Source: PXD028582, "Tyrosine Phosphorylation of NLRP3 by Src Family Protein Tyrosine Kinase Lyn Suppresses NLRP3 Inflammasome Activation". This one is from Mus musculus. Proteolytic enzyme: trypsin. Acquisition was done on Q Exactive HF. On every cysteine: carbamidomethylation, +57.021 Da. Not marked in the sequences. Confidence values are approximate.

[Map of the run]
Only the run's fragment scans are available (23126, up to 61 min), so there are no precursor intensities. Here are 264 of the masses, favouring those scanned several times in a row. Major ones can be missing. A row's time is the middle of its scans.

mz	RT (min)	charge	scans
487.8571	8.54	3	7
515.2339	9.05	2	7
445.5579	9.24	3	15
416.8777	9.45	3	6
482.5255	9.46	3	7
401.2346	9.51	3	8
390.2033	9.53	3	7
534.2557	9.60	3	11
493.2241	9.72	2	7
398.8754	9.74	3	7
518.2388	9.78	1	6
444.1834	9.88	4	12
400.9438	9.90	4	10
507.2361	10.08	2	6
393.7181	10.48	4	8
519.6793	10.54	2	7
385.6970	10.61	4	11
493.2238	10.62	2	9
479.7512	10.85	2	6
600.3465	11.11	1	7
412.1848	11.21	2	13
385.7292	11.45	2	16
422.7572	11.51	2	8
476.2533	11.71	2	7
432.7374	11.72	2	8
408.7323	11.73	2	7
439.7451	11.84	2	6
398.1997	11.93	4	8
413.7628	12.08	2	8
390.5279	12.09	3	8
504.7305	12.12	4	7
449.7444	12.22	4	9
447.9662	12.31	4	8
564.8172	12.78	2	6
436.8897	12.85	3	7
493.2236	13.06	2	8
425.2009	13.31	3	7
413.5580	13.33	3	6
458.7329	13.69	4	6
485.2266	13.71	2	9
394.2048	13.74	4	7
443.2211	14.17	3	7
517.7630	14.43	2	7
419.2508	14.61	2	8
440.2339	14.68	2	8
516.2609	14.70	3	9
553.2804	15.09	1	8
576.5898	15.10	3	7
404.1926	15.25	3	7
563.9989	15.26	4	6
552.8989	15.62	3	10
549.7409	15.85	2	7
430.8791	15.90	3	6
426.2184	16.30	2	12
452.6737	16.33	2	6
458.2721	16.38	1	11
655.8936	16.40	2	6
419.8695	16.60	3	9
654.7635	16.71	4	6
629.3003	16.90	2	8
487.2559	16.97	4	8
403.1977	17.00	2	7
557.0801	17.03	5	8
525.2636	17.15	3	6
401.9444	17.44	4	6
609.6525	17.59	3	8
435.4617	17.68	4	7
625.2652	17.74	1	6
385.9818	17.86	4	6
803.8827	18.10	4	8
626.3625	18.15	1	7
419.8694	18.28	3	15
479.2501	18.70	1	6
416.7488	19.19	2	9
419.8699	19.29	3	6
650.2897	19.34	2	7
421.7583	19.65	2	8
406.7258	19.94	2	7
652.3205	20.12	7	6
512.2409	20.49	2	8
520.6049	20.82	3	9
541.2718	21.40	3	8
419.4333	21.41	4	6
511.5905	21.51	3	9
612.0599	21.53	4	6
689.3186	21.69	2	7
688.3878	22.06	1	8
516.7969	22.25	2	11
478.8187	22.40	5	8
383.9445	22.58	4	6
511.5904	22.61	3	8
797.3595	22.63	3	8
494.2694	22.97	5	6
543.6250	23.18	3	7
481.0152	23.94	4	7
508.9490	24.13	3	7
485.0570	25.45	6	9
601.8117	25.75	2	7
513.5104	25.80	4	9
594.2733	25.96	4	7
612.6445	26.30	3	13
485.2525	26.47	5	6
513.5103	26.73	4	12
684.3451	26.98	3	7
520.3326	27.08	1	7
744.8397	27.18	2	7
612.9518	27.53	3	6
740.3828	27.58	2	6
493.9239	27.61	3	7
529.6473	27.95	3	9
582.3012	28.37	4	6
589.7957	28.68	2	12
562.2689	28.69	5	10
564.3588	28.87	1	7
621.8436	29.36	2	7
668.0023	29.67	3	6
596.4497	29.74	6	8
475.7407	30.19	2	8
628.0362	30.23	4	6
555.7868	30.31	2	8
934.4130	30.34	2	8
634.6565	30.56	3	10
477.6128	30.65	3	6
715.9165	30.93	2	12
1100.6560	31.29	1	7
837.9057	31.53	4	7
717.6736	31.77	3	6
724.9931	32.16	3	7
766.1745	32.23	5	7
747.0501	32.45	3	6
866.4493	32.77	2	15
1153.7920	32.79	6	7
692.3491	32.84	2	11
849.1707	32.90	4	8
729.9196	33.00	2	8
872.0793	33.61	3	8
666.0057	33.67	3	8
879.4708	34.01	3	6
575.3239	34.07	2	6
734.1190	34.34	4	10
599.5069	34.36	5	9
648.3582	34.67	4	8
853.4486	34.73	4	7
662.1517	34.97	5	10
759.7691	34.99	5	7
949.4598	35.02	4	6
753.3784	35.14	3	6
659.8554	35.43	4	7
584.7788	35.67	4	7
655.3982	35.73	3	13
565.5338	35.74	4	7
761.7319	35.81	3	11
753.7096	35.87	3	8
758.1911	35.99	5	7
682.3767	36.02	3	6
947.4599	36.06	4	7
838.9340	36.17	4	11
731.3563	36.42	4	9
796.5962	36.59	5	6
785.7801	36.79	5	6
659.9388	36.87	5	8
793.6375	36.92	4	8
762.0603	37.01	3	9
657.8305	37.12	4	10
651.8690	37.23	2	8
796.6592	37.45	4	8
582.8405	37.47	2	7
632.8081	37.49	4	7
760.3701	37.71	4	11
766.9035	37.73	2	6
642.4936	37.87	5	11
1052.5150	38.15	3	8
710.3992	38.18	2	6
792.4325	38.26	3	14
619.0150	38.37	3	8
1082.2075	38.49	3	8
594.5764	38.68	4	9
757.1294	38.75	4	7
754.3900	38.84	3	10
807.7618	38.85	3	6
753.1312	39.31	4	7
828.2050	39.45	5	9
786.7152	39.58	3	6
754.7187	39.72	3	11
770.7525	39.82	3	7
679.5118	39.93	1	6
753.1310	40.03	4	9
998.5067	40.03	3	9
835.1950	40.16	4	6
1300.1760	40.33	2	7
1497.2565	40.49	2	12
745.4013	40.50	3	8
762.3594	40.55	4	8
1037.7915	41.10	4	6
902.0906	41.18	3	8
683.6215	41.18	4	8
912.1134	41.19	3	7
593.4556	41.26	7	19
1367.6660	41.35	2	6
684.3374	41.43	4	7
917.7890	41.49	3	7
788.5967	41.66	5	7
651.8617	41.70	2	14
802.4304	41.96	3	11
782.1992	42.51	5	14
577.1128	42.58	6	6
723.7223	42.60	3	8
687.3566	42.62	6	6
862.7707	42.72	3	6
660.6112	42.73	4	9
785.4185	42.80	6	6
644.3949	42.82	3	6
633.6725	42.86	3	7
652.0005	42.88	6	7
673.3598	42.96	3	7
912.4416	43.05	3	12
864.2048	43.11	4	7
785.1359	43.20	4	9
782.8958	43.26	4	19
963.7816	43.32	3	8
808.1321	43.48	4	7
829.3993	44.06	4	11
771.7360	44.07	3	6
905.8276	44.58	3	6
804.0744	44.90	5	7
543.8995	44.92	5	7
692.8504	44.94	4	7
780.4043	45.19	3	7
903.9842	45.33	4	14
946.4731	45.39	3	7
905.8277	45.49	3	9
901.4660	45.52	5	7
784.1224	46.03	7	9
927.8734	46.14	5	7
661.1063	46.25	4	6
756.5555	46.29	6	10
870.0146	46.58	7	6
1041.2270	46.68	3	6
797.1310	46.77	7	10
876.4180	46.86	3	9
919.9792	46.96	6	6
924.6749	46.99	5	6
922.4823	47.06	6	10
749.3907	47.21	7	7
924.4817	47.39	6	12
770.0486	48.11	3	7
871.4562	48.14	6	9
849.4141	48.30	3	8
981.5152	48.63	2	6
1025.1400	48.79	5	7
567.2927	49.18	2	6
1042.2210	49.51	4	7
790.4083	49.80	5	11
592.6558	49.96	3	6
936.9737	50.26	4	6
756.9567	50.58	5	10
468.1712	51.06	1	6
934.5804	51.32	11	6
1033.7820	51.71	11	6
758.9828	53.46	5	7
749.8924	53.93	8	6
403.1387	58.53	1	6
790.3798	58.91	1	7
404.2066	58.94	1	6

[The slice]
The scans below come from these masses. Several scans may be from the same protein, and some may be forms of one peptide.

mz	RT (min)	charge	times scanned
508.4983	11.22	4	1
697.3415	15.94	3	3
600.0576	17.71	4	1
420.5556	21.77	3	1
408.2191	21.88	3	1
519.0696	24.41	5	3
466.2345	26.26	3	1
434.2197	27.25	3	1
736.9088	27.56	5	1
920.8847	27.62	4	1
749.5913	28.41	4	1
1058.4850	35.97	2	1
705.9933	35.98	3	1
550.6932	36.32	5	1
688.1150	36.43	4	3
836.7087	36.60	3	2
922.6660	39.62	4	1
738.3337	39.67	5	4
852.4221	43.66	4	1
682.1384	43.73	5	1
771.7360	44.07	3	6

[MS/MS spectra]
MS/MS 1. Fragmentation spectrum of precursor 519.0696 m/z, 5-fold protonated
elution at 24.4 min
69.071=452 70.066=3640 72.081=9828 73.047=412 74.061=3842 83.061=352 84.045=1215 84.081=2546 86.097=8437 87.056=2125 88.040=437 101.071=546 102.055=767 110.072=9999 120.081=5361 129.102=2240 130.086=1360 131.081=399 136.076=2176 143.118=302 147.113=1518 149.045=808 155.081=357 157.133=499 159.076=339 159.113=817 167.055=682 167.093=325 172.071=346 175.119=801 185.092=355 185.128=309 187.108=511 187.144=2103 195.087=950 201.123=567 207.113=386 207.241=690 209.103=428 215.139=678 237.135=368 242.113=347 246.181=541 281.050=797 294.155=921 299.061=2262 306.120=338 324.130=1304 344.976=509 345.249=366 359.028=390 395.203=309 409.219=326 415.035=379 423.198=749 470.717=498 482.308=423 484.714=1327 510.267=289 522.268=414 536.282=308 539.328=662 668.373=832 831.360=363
Plausible peptides:
1. FSTHESAAHAIVSVNGTTIEGHVVK (90%)
Protein: Nucleolysin TIAR (Tial1, P70318)
Annotation:
ion	m/z
y1	147.11
y1^2+	74.06
y2	246.18
y3	345.25
y4	482.31
y5	539.33
y6	668.37
b8	831.36
b9^2+	484.71
y1-18	129.10
y1-17	130.09
a2	207.11
int SA-28	131.08
int AI-28	157.13
int SA	159.08
int VS-28	159.11
int GH-28	167.09
int NG	172.07
int AI	185.13
int VS	187.11
int TI-28	187.14
int GH	195.09
int AH	209.10
int TI	215.14
int HV	237.14
int GHV	294.16
int EGH-18	306.12
int EGH	324.13
int EGHV	423.20
V immonium	72.08
E-18 immonium	84.05
K-17 immonium	84.08
L/I immonium	86.10
N immonium	87.06
E immonium	102.06
H immonium	110.07
F immonium	120.08

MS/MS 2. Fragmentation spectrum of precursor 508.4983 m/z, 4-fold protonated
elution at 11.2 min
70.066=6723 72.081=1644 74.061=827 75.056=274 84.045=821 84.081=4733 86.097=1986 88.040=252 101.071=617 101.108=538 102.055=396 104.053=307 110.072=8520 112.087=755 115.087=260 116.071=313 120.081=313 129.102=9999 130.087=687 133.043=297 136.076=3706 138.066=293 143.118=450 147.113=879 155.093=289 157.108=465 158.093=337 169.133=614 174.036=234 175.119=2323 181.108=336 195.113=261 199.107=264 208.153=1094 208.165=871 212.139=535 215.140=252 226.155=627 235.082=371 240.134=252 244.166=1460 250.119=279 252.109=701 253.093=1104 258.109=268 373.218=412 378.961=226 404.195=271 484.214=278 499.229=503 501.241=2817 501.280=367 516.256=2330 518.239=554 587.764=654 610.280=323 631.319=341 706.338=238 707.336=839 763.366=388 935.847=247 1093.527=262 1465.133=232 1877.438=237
Plausible peptides: no peptide assigned

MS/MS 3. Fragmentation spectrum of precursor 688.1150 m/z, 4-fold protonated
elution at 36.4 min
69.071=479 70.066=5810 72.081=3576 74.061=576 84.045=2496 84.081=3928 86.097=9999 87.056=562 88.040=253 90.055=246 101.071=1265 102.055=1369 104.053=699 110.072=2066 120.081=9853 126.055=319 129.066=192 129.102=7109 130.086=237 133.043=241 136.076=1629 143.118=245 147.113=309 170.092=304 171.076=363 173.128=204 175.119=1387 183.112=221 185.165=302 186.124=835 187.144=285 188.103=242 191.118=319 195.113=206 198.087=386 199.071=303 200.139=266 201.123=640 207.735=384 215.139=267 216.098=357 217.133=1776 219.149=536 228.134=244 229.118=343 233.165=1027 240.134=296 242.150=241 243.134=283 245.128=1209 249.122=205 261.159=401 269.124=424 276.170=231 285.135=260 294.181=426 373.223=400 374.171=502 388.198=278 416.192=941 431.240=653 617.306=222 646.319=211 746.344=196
Plausible peptides:
1. QSAFPFESGKPFKIQVLVEADHFK (90%)
Protein: Galectin-3 (Lgals3, P16110)
Annotation:
ion	m/z
y1	147.11
y1^2+	74.06
y2	294.18
y3	431.24
y5	617.31
y6	746.34
b2	216.10
y1-18	129.10
y1-17	130.09
y2-18	276.17
b2-18	198.09
b2-17	199.07
b3-18	269.12
b4-18	416.19
a1	101.07
a2	188.10
int GK	186.12
int QV-28	200.14
int VE-28	201.12
int FP-28	217.13
int QV	228.13
int VE	229.12
int IQ	242.15
int FP	245.13
int HF	285.14
int KPF	373.22
int PFE	374.17
int PFESGK	646.32
P immonium	70.07
V immonium	72.08
E-18 immonium	84.05
K-17 immonium	84.08
L/I immonium	86.10
D immonium	88.04
E immonium	102.06
H immonium	110.07
F immonium	120.08

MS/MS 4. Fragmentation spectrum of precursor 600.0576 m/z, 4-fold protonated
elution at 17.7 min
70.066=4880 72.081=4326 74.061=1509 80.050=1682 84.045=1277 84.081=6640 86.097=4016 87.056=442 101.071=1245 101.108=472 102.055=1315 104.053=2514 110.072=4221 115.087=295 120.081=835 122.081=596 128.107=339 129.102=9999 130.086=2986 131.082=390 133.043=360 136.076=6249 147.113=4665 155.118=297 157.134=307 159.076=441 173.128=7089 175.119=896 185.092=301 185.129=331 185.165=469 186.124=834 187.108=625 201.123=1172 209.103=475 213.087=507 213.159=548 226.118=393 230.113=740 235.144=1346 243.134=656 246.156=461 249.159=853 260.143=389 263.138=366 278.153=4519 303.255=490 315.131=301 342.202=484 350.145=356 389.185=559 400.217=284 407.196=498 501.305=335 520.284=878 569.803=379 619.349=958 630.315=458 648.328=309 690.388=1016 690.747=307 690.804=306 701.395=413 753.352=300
Plausible peptides:
1. TVKRTDEEGKDVPDHAVLEMK (90%)
Protein: Heterogeneous nuclear ribonucleoprotein U-like protein 1 (Hnrnpul1, Q8VDM6)
Annotation:
ion	m/z
y1	147.11
y1^2+	74.06
y2	278.15
y3	407.20
y4	520.28
y5	619.35
y6	690.39
y10^2+	569.80
b2	201.12
b6	701.40
b11^2+	630.32
y1-18	129.10
y1-17	130.09
y2-18	260.14
y3-18	389.19
a2	173.13
int PD-28	185.09
int VL-28	185.17
int GK	186.12
int HA	209.10
int PD	213.09
int VL	213.16
int LE	243.13
int VLE	342.20
int PDH	350.15
int GKDV	400.22
P immonium	70.07
V immonium	72.08
E-18 immonium	84.05
K-17 immonium	84.08
L/I immonium	86.10
K immonium	101.11
E immonium	102.06
M immonium	104.05
H immonium	110.07

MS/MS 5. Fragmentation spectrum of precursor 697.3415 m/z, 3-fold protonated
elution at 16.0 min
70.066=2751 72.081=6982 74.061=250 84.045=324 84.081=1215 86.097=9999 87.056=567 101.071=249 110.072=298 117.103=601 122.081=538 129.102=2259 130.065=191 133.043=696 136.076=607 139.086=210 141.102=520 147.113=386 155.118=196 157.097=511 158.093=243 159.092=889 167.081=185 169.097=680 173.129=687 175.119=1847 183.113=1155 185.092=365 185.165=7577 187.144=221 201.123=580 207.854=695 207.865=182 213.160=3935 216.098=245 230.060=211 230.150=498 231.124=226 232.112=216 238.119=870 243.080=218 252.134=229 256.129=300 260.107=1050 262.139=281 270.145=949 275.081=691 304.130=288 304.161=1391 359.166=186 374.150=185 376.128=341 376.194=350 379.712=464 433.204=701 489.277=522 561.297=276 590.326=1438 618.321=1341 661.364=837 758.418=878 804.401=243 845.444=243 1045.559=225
Plausible peptides:
1. VIVCNTKQDNNWGKEER (90%)
Protein: Galectin-3 (Lgals3, P16110)
Annotation:
ion	m/z
y1	175.12
y2	304.16
y3	433.20
y4	561.30
y5	618.32
y6	804.40
b2	213.16
y1-17	158.09
a2	185.17
int NT	216.10
int TK	230.15
int VC-28	232.11
int VC	260.11
int CN	275.08
int VCN	374.15
int CNT	376.13
V immonium	72.08
T immonium	74.06
E-18 immonium	84.05
K-17 immonium	84.08
L/I immonium	86.10
N immonium	87.06
Q immonium	101.07
C(cam) immonium	133.04
W immonium	159.09

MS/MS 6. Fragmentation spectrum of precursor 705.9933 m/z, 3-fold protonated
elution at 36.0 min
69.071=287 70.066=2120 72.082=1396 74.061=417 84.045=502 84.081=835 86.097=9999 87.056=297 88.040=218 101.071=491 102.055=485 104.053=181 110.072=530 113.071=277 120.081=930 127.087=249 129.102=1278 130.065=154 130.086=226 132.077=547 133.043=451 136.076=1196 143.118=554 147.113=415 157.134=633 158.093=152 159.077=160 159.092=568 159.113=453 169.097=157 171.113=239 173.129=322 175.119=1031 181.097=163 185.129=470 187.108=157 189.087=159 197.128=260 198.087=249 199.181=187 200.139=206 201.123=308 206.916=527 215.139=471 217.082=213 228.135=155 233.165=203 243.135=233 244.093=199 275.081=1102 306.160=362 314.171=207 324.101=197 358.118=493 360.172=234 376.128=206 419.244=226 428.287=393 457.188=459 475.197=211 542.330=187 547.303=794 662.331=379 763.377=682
Plausible peptides:
1. NCTVYCGGIASGLTDQLMR (99%)
Protein: Nucleolysin TIAR (Tial1, P70318)
Annotation:
ion	m/z
y1	175.12
y2	306.16
y3	419.24
y4	547.30
y5	662.33
y6	763.38
b2	275.08
b3	376.13
b4	475.20
y1-17	158.09
b3-18	358.12
b4-18	457.19
a1	87.06
int GI-28	143.12
int IA-28	157.13
int AS	159.08
int GI	171.11
int TV-28	173.13
int IA	185.13
int TD-28	189.09
int LT-18	197.13
int TV	201.12
int LT	215.14
int TD	217.08
int GGI	228.14
int DQ	244.09
int YC	324.10
V immonium	72.08
T immonium	74.06
Q-17 immonium	84.05
L/I immonium	86.10
D immonium	88.04
Q immonium	101.07
M immonium	104.05
C(cam) immonium	133.04
Y immonium	136.08

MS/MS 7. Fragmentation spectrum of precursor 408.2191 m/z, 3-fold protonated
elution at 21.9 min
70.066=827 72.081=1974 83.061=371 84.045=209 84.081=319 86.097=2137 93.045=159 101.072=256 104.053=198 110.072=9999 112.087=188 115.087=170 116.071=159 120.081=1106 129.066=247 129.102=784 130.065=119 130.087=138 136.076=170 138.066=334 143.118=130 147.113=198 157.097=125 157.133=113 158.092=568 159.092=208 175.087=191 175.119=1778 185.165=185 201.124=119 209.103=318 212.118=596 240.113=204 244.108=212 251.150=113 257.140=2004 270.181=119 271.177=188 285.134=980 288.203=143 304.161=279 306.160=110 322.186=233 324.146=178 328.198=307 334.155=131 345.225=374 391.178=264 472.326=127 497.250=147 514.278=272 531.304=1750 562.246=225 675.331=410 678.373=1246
Plausible peptides:
1. KTKEEVGEFR (90%)
Protein: Potassium channel subfamily K member 2 (Kcnk2, P97438)
Annotation:
ion	m/z
y1	175.12
y2	322.19
y5^2+	304.16
y8^2+	497.25
y1-17	158.09
V immonium	72.08
E-18 immonium	84.05
K-17 immonium	84.08
R-17 immonium	112.09
F immonium	120.08

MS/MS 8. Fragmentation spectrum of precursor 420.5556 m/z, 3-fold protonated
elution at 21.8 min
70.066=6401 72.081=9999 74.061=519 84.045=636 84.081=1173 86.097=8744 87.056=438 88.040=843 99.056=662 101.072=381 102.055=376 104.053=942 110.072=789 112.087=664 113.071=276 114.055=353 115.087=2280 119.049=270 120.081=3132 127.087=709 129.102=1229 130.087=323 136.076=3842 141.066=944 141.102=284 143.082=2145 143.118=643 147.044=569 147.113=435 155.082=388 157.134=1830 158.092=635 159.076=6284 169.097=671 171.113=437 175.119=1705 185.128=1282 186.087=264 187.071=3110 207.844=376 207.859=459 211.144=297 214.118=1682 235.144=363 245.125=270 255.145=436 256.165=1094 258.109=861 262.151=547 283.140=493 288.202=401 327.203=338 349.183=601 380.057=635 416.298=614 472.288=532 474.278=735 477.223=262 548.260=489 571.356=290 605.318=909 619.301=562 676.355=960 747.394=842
Plausible peptides:
1. DAAAALAAMNGRK (99%)
Protein: Nucleolysin TIAR (Tial1, P70318)
Annotation:
ion	m/z
y1	147.11
y1^2+	74.06
y4	474.28
y5	605.32
y6	676.36
y7	747.39
b2	187.07
b3	258.11
y1-18	129.10
y1-17	130.09
a1	88.04
a2	159.08
int AAA	214.12
int AAL	256.17
int AAAL	327.20
K-17 immonium	84.08
L/I immonium	86.10
N immonium	87.06
M immonium	104.05
R-17 immonium	112.09

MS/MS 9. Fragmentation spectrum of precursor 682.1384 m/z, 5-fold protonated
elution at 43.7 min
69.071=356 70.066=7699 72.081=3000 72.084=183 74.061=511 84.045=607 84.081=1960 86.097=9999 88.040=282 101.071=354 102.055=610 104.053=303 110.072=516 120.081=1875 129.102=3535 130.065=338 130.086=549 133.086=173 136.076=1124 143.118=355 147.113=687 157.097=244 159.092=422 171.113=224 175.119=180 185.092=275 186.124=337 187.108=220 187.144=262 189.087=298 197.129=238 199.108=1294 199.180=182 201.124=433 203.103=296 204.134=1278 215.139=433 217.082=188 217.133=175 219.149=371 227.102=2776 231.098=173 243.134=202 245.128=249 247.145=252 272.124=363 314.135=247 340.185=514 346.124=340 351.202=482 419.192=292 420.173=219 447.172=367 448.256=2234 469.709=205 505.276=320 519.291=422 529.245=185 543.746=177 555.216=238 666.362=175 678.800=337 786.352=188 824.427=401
Plausible peptides:
1. DTSNHFHVFVGDLSPEITTEDIKSAFAPFGK (90%)
Protein: Nucleolysin TIAR (Tial1, P70318)
Annotation:
ion	m/z
y1	147.11
y1^2+	74.06
y2	204.13
y3	351.20
y4	448.26
y5	519.29
y6	666.36
y8	824.43
b2	217.08
b5	555.22
b7^2+	420.17
b8^2+	469.71
b12^2+	678.80
y1-18	129.10
y1-17	130.09
y2-18	186.12
y2-17	187.11
a1	88.04
a2	189.09
int VG	157.10
int SP	185.09
int IT-28	187.14
int IT-18	197.13
int PE-28	199.11
int LS	201.12
int TT	203.10
int IT	215.14
int PF-28	217.13
int VF-28	219.15
int PE	227.10
int TE	231.10
int EI	243.13
int PF	245.13
int VF	247.15
int VGD	272.12
int SPE	314.14
int PEI	340.19
int TED	346.12
int FVGD	419.19
int TTED	447.17
P immonium	70.07
V immonium	72.08
E-18 immonium	84.05
K-17 immonium	84.08
L/I immonium	86.10
E immonium	102.06
H immonium	110.07
F immonium	120.08

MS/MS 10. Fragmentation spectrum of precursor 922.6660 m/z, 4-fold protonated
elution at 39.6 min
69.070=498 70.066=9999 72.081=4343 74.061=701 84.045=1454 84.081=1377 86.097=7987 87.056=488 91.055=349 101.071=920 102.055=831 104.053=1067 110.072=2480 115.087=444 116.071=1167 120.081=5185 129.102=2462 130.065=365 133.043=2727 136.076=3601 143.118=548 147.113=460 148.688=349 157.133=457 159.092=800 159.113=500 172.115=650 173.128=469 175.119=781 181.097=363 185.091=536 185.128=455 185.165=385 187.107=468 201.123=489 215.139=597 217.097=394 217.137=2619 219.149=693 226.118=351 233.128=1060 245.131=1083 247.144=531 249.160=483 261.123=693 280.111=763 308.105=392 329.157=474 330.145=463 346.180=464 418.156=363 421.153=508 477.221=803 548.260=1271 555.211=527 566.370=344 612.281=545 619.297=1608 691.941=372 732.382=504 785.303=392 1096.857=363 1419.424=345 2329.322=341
Plausible peptides:
1. MITEHTSNDPYCFVEFYEHRDAAAALAAMNGR (90%)
Protein: a variant or close relative of Nucleolysin TIAR (Tial1, P70318)
Annotation:
ion	m/z
y1	175.12
y4	477.22
y5	548.26
y6	619.30
y7	732.38
b2	245.13
b3	346.18
b5	612.28
y3-17	329.16
a2	217.14
int AL-28	157.13
int AL	185.13
int IT	215.14
int FV-28	219.15
int PY-28	233.13
int FV	247.14
int PY	261.12
int CF-28	280.11
int CF	308.11
int TSND	418.16
int PYC	421.15
P immonium	70.07
V immonium	72.08
T immonium	74.06
E-18 immonium	84.05
L/I immonium	86.10
N immonium	87.06
E immonium	102.06
M immonium	104.05
H immonium	110.07
F immonium	120.08
C(cam) immonium	133.04
Y immonium	136.08

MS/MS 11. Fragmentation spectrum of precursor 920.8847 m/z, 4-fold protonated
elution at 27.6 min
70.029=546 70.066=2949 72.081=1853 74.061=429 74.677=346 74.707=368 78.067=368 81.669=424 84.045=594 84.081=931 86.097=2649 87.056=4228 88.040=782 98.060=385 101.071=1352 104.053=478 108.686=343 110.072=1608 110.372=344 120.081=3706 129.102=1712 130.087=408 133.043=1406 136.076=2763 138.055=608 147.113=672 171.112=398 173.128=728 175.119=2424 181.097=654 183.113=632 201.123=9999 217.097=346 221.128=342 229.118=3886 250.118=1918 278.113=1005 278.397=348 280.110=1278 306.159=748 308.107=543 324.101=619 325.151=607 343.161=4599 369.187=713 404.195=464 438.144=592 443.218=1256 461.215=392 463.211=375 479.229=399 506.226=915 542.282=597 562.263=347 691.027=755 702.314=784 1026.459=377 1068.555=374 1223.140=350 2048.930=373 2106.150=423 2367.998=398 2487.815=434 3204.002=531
Plausible peptides:
1. DLNYCFSGMSDHRYGDGGSTFQSTTGHCVHMR (90%)
Protein: Heterogeneous nuclear ribonucleoprotein H (Hnrnph1, O35737)
Annotation:
ion	m/z
y1	175.12
y2	306.16
y3	443.22
y4	542.28
y5	702.31
b2	229.12
b3	343.16
b4	506.23
b3-18	325.15
a1	88.04
a2	201.12
int NY-28	250.12
int NY	278.11
int CF-28	280.11
int CF	308.11
int YC	324.10
int NYC	438.14
V immonium	72.08
T immonium	74.06
Q-17 immonium	84.05
L/I immonium	86.10
N immonium	87.06
Q immonium	101.07
M immonium	104.05
H immonium	110.07
F immonium	120.08
C(cam) immonium	133.04
Y immonium	136.08

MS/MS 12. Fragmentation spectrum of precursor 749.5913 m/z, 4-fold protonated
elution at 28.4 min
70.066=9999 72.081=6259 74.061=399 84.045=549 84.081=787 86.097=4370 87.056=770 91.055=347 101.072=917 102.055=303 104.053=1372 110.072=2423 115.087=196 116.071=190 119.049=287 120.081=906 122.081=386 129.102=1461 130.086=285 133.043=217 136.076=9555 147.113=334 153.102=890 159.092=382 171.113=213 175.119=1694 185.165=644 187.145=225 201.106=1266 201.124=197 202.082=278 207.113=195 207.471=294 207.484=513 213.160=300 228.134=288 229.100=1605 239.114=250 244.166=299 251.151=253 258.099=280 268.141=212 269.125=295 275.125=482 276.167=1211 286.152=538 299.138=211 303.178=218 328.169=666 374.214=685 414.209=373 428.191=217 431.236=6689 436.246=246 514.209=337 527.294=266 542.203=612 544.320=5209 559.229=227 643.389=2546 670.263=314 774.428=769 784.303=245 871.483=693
Plausible peptides:
1. MGDTHQNVSDNEERFSNYPMVLGAQR (90%)
Protein: a variant or close relative of E3 ubiquitin-protein ligase TRIM21 (Trim21, Q62191)
Annotation:
ion	m/z
y1	175.12
y2	303.18
y3	374.21
y4	431.24
y5	544.32
y6	643.39
y7	774.43
y8	871.48
y8^2+	436.25
b5	542.20
b6	670.26
b7	784.30
y2-17	286.15
y4-17	414.21
y5-17	527.29
a5	514.21
int LG	171.11
int VL-28	185.17
int PM-28	201.11
int SN	202.08
int VL	213.16
int PM	229.10
int TH	239.11
int PMV	328.17
P immonium	70.07
V immonium	72.08
T immonium	74.06
E-18 immonium	84.05
L/I immonium	86.10
N immonium	87.06
Q immonium	101.07
E immonium	102.06
M immonium	104.05
H immonium	110.07
F immonium	120.08
Y immonium	136.08

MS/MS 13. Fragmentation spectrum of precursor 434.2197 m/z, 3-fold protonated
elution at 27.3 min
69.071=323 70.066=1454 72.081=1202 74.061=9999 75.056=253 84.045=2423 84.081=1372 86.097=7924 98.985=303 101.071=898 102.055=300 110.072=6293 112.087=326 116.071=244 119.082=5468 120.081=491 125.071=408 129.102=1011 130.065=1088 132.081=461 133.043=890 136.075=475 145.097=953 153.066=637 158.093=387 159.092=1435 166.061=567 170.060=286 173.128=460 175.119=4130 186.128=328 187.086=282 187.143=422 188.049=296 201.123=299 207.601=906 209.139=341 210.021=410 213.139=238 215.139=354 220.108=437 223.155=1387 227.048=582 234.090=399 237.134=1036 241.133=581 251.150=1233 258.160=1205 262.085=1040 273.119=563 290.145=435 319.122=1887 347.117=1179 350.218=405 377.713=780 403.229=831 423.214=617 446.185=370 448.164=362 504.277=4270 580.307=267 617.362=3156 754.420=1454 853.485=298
Plausible peptides:
1. TCWVHITLDR (99%)
Protein: E3 ubiquitin-protein ligase TRIM21 (Trim21, Q62191)
Annotation:
ion	m/z
y1	175.12
y2	290.15
y3	403.23
y4	504.28
y5	617.36
y6	754.42
y6^2+	377.71
y7	853.49
b2	262.09
b3	448.16
y1-17	158.09
y2-17	273.12
a1	74.06
a2	234.09
int IT-28	187.14
int VH-28	209.14
int IT	215.14
int HI-28	223.16
int VH	237.13
int HI	251.15
int CW-28	319.12
int CW	347.12
int VHI	350.22
int WVH	423.21
int CWV	446.19
V immonium	72.08
L/I immonium	86.10
H immonium	110.07
R-17 immonium	112.09
C(cam) immonium	133.04
W immonium	159.09

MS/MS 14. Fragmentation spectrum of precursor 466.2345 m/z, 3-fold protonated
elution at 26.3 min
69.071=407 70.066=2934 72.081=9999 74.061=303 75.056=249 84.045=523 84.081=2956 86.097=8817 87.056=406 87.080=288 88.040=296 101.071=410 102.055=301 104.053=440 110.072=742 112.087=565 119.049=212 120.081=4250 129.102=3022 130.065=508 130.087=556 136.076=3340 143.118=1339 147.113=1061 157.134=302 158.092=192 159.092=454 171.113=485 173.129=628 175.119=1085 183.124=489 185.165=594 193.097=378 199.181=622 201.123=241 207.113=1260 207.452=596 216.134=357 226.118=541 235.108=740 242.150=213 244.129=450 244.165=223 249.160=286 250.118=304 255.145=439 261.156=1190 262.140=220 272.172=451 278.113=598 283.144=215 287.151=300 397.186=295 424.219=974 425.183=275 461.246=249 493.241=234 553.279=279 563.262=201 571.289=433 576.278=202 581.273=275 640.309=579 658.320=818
Plausible peptides:
1. SKGYGFVSFYNK (99%)
Protein: Nucleolysin TIAR (Tial1, P70318)
Annotation:
ion	m/z
y1	147.11
y1^2+	74.06
y2	261.16
y3	424.22
y4	571.29
y5	658.32
b2	216.13
b5	493.24
b6	640.31
y1-18	129.10
y1-17	130.09
y2-17	244.13
y4-18	553.28
b3-18	255.15
int GYG	278.11
int FYN	425.18
V immonium	72.08
K-17 immonium	84.08
N immonium	87.06
F immonium	120.08
Y immonium	136.08

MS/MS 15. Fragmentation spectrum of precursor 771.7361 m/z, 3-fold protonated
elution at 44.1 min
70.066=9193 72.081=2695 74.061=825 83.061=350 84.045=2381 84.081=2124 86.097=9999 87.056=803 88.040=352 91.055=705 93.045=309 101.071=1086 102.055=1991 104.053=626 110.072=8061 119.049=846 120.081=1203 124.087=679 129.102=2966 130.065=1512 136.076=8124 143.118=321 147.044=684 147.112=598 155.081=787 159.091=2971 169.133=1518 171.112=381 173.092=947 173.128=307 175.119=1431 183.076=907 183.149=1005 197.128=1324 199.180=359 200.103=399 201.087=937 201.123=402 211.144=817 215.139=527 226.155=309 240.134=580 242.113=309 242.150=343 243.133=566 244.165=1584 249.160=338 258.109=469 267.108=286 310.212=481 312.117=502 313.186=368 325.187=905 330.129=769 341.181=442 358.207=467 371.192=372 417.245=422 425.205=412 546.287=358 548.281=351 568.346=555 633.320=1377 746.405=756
Plausible peptides:
1. EAELAEKNQALQELISELER (90%)
Protein: E3 ubiquitin-protein ligase TRIM21 (Trim21, Q62191)
Annotation:
ion	m/z
y1	175.12
y3	417.25
y4	546.29
y5	633.32
y6	746.41
b2	201.09
b3	330.13
b2-18	183.08
b3-18	312.12
b4-18	425.21
a1	102.06
a2	173.09
int QAL	313.19
int LQE	371.19
E-18 immonium	84.05
K-17 immonium	84.08
L/I immonium	86.10
N immonium	87.06
Q immonium	101.07

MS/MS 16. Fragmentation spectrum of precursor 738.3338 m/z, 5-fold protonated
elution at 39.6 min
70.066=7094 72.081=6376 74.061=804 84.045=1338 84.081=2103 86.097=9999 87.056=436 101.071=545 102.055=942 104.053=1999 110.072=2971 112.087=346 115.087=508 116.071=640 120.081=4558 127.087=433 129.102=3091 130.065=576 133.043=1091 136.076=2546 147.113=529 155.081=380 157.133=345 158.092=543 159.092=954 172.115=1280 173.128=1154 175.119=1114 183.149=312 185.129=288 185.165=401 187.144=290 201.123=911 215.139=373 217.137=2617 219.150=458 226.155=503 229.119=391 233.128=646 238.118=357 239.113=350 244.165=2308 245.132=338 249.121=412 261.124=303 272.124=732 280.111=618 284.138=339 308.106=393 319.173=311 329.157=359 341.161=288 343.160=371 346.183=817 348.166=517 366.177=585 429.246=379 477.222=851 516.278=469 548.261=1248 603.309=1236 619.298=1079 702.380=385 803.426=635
Same neutral mass as scan 10, in a different charge state and at about the same time. The peaks in common include that scan's b2, b3, y1, y4, y5 and y6.
Plausible peptides:
1. MITEHTSNDPYCFVEFYEHRDAAAALAAMNGR (60%)
2. something else (40%)
Protein: a variant or close relative of Nucleolysin TIAR (Tial1, P70318), if the peptide is right
Annotation:
ion	m/z
y1	175.12
y4	477.22
y4^2+	239.11
y5	548.26
y6	619.30
y8	803.43
b2	245.13
b3	346.18
y1-17	158.09
y3-17	329.16
b6-18^2+	348.17
a2	217.14
int AL-28	157.13
int AL	185.13
int IT-28	187.14
int VE-28	201.12
int IT	215.14
int VE	229.12
int PY-28	233.13
int PY	261.12
int CF-28	280.11
int CF	308.11
P immonium	70.07
V immonium	72.08
T immonium	74.06
E-18 immonium	84.05
L/I immonium	86.10
N immonium	87.06
E immonium	102.06
M immonium	104.05
H immonium	110.07
R-17 immonium	112.09
F immonium	120.08
C(cam) immonium	133.04
Y immonium	136.08

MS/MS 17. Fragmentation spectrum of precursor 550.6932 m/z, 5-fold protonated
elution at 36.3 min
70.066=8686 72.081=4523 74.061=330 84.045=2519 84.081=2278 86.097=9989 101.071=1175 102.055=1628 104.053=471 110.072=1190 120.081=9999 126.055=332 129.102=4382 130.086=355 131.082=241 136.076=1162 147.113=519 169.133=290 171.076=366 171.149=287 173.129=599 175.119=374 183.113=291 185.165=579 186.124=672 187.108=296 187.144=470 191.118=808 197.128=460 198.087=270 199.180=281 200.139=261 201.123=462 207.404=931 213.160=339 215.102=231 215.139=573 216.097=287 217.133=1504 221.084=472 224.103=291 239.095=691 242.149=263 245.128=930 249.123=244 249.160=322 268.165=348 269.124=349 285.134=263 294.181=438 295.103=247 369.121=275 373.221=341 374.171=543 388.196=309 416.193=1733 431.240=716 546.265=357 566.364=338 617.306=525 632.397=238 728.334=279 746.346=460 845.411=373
Same neutral mass as scan 3, in a different charge state and at about the same time. The peaks in common include that scan's b2, y1, y1^2+, y2, y3, y5 and y6.
Plausible peptides:
1. QSAFPFESGKPFKIQVLVEADHFK (90%)
Protein: Galectin-3 (Lgals3, P16110)
Annotation:
ion	m/z
y1	147.11
y1^2+	74.06
y2	294.18
y3	431.24
y4	546.27
y5	617.31
y6	746.35
y7	845.41
b2	216.10
y1-18	129.10
y1-17	130.09
y6-18	728.33
b2-18	198.09
b3-18	269.12
b4-18	416.19
a1	101.07
int VL-28	185.17
int GK	186.12
int VL	213.16
int FP-28	217.13
int IQ	242.15
int FP	245.13
int HF	285.13
int KPF	373.22
int PFE	374.17
P immonium	70.07
V immonium	72.08
E-18 immonium	84.05
K-17 immonium	84.08
L/I immonium	86.10
E immonium	102.06
H immonium	110.07
F immonium	120.08

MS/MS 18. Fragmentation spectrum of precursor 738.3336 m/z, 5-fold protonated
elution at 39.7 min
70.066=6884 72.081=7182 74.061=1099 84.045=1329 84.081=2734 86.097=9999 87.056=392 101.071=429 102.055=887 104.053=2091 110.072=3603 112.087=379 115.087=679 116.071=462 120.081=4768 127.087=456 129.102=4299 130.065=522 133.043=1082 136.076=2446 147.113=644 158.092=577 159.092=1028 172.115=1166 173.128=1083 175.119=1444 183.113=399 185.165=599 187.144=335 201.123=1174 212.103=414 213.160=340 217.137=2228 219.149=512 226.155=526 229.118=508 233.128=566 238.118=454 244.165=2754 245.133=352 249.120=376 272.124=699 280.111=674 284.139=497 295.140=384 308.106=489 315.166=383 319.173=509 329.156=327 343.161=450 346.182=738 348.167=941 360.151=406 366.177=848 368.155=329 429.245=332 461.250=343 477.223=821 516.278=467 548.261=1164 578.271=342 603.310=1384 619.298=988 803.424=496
Same neutral mass as scan 10, at another charge and at about the same time. Shared peaks include scan 10's b2, b3, y1, y4, y5 and y6.
Plausible peptides:
1. MITEHTSNDPYCFVEFYEHRDAAAALAAMNGR (60%)
2. something else (40%)
Protein: a variant or close relative of Nucleolysin TIAR (Tial1, P70318), if the peptide is right
Annotation:
ion	m/z
y1	175.12
y4	477.22
y5	548.26
y6	619.30
y8	803.42
b2	245.13
b3	346.18
y1-17	158.09
y3-17	329.16
b6-18^2+	348.17
a2	217.14
int VE-28	201.12
int VE	229.12
int CF-28	280.11
int CF	308.11
int TEH	368.16
P immonium	70.07
V immonium	72.08
T immonium	74.06
E-18 immonium	84.05
L/I immonium	86.10
N immonium	87.06
E immonium	102.06
M immonium	104.05
H immonium	110.07
R-17 immonium	112.09
F immonium	120.08
C(cam) immonium	133.04
Y immonium	136.08

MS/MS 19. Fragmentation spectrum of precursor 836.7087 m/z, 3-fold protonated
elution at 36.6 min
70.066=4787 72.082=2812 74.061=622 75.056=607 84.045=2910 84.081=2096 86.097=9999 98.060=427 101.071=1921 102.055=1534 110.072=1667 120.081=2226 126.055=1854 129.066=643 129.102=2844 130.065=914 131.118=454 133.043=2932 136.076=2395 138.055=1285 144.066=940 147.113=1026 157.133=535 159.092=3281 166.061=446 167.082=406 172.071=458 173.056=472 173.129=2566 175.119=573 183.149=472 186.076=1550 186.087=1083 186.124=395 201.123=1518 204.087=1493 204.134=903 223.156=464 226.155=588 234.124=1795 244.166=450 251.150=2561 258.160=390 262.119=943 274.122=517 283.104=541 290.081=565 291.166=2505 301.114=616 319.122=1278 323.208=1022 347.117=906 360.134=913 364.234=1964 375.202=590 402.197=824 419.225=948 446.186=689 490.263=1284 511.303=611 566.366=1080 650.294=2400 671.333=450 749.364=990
Plausible peptides:
1. LHLFCEEDGQALCWVCAQSGK (99%)
Protein: E3 ubiquitin-protein ligase TRIM21 (Trim21, Q62191)
Annotation:
ion	m/z
y1	147.11
y1^2+	74.06
y2	204.13
y3	291.17
y4	419.23
y5	490.26
y6	650.29
y7	749.36
b2	251.15
b3	364.23
b4	511.30
b5	671.33
y1-18	129.10
y2-18	186.12
y4-17	402.20
a2	223.16
int DG	173.06
int GQ	186.09
int LC	274.12
int CE	290.08
int DGQ	301.11
int CW-28	319.12
int CW	347.12
int CAQ	360.13
int CWV	446.19
V immonium	72.08
E-18 immonium	84.05
K-17 immonium	84.08
L/I immonium	86.10
Q immonium	101.07
E immonium	102.06
H immonium	110.07
F immonium	120.08
C(cam) immonium	133.04
W immonium	159.09

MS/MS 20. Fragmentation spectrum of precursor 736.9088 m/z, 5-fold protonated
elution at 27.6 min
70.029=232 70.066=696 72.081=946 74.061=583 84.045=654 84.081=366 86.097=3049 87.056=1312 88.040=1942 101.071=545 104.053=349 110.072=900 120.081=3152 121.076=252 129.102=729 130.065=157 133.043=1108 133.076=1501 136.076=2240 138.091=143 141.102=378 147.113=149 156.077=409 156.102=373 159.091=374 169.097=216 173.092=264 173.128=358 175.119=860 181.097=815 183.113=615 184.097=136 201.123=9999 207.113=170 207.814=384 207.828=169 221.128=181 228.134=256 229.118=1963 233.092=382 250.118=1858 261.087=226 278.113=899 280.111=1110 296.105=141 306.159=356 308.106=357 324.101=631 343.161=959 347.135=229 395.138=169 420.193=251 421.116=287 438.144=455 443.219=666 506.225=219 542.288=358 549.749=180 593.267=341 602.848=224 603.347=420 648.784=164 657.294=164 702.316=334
Same neutral mass as scan 11, at another charge and at about the same time. Shared peaks include that scan's b2, b3, b4, y1, y2, y3, y4 and y5.
Plausible peptides:
1. DLNYCFSGMSDHRYGDGGSTFQSTTGHCVHMR (90%)
Protein: Heterogeneous nuclear ribonucleoprotein H (Hnrnph1, O35737)
Annotation:
ion	m/z
y1	175.12
y2	306.16
y3	443.22
y4	542.29
y5	702.32
y6^2+	420.19
y9^2+	549.75
y10^2+	593.27
y11^2+	657.29
b2	229.12
b3	343.16
b4	506.23
y11-17^2+	648.78
a1	88.04
a2	201.12
int LN	228.13
int NY-28	250.12
int NY	278.11
int CF-28	280.11
int YC-28	296.11
int CF	308.11
int YC	324.10
int CFS	395.14
int NYC	438.14
V immonium	72.08
T immonium	74.06
Q-17 immonium	84.05
L/I immonium	86.10
N immonium	87.06
Q immonium	101.07
M immonium	104.05
H immonium	110.07
F immonium	120.08
C(cam) immonium	133.04
Y immonium	136.08

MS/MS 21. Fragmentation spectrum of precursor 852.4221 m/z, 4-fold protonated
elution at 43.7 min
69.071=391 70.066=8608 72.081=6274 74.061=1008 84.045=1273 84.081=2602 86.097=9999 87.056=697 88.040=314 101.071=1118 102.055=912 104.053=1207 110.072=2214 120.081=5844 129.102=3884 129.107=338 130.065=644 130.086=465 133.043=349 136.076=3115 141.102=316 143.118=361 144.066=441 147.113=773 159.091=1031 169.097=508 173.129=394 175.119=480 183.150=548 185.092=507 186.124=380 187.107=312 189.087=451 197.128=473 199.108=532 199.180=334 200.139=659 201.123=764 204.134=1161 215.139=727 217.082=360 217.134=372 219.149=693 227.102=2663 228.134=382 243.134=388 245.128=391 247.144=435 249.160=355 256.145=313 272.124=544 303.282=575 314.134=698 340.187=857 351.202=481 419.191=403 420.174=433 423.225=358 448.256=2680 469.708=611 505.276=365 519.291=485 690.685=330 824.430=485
Same neutral mass as scan 9, at another charge and at about the same time. The peaks in common include that scan's b8^2+, y1, y1^2+, y2, y3, y4, y5 and y8.
Plausible peptides:
1. DTSNHFHVFVGDLSPEITTEDIKSAFAPFGK (90%)
Protein: Nucleolysin TIAR (Tial1, P70318)
Annotation:
ion	m/z
y1	147.11
y1^2+	74.06
y2	204.13
y3	351.20
y4	448.26
y5	519.29
y8	824.43
b2	217.08
b7^2+	420.17
b8^2+	469.71
y1-18	129.10
y1-17	130.09
y2-18	186.12
y2-17	187.11
a1	88.04
a2	189.09
int AP-28	141.10
int AP	169.10
int LS-28	173.13
int SP	185.09
int IT-18	197.13
int PE-28	199.11
int LS	201.12
int IT	215.14
int PF-28	217.13
int VF-28	219.15
int PE	227.10
int EI	243.13
int PF	245.13
int VF	247.14
int VGD	272.12
int SPE	314.13
int PEI	340.19
int FVGD	419.19
P immonium	70.07
V immonium	72.08
E-18 immonium	84.05
K-17 immonium	84.08
L/I immonium	86.10
N immonium	87.06
E immonium	102.06
H immonium	110.07
F immonium	120.08

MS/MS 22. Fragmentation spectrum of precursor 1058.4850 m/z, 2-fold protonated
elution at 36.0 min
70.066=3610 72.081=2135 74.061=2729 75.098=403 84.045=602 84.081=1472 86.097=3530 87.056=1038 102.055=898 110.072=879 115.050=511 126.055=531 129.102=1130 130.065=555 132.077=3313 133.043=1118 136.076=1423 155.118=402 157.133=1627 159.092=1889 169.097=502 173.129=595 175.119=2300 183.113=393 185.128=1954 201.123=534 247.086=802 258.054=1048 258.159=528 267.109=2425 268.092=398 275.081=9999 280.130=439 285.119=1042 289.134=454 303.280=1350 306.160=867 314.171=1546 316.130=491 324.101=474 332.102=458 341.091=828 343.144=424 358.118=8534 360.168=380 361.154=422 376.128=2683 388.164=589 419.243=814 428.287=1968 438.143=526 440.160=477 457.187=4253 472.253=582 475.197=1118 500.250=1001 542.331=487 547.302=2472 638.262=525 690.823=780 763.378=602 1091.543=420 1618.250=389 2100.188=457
The same neutral mass as scan 6, at another charge and at about the same time. Recurring here: scan 6's b2, b3, b4, y1, y2, y3, y4 and y6.
Plausible peptides:
1. NCTVYCGGIASGLTDQLMR (99%)
Protein: Nucleolysin TIAR (Tial1, P70318)
Annotation:
ion	m/z
y1	175.12
y2	306.16
y3	419.24
y4	547.30
y6	763.38
y10	1091.54
b2	275.08
b3	376.13
b4	475.20
b5	638.26
y2-17	289.13
b2-17	258.05
b3-18	358.12
b4-18	457.19
a1	87.06
a2	247.09
int GG	115.05
int IA-28	157.13
int TV-28	173.13
int TV-18	183.11
int IA	185.13
int TV	201.12
int YC	324.10
int CTV-18	343.14
int CTV	361.15
int CGGI	388.16
int YCGG	438.14
V immonium	72.08
T immonium	74.06
Q-17 immonium	84.05
L/I immonium	86.10
C(cam) immonium	133.04
Y immonium	136.08

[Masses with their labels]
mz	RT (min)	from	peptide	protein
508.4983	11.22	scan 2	unknown	-
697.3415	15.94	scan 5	VIVCNTKQDNNWGKEER	Lgals3
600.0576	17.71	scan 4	TVKRTDEEGKDVPDHAVLEMK	Hnrnpul1
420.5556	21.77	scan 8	DAAAALAAMNGRK	Tial1
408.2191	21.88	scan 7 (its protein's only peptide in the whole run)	KTKEEVGEFR	Kcnk2 (rests on one peptide)
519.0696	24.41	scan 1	FSTHESAAHAIVSVNGTTIEGHVVK	Tial1
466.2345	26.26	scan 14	SKGYGFVSFYNK	Tial1
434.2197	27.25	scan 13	TCWVHITLDR	Trim21
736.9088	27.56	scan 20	DLNYCFSGMSDHRYGDGGSTFQSTTGHCVHMR	Hnrnph1
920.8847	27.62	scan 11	DLNYCFSGMSDHRYGDGGSTFQSTTGHCVHMR	Hnrnph1
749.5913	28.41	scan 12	MGDTHQNVSDNEERFSNYPMVLGAQR	a variant or close relative of Trim21
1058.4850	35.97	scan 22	NCTVYCGGIASGLTDQLMR	Tial1
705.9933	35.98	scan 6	NCTVYCGGIASGLTDQLMR	Tial1
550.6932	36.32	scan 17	QSAFPFESGKPFKIQVLVEADHFK	Lgals3
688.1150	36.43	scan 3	QSAFPFESGKPFKIQVLVEADHFK	Lgals3
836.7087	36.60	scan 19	LHLFCEEDGQALCWVCAQSGK	Trim21
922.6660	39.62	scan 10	MITEHTSNDPYCFVEFYEHRDAAAALAAMNGR	a variant or close relative of Tial1
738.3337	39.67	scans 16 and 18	MITEHTSNDPYCFVEFYEHRDAAAALAAMNGR (uncertain)	a variant or close relative of Tial1, if the peptide is right
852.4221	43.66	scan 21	DTSNHFHVFVGDLSPEITTEDIKSAFAPFGK	Tial1
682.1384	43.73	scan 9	DTSNHFHVFVGDLSPEITTEDIKSAFAPFGK	Tial1
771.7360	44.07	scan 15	EAELAEKNQALQELISELER	Trim21

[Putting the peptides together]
- Scans 1, 6, 8, 9, 10, 14, 21 and 22: 6 peptides of Nucleolysin TIAR (Tial1, P70318) or of its close relatives. Scans 16 and 18 may belong here too.
- Scans 3, 5 and 17: 2 peptides of Galectin-3 (Lgals3, P16110). These scans cover residues 184-224 of its 264 residues.
- Scans 12, 13, 15 and 19: 4 peptides of E3 ubiquitin-protein ligase TRIM21 (Trim21, Q62191) or of its close relatives.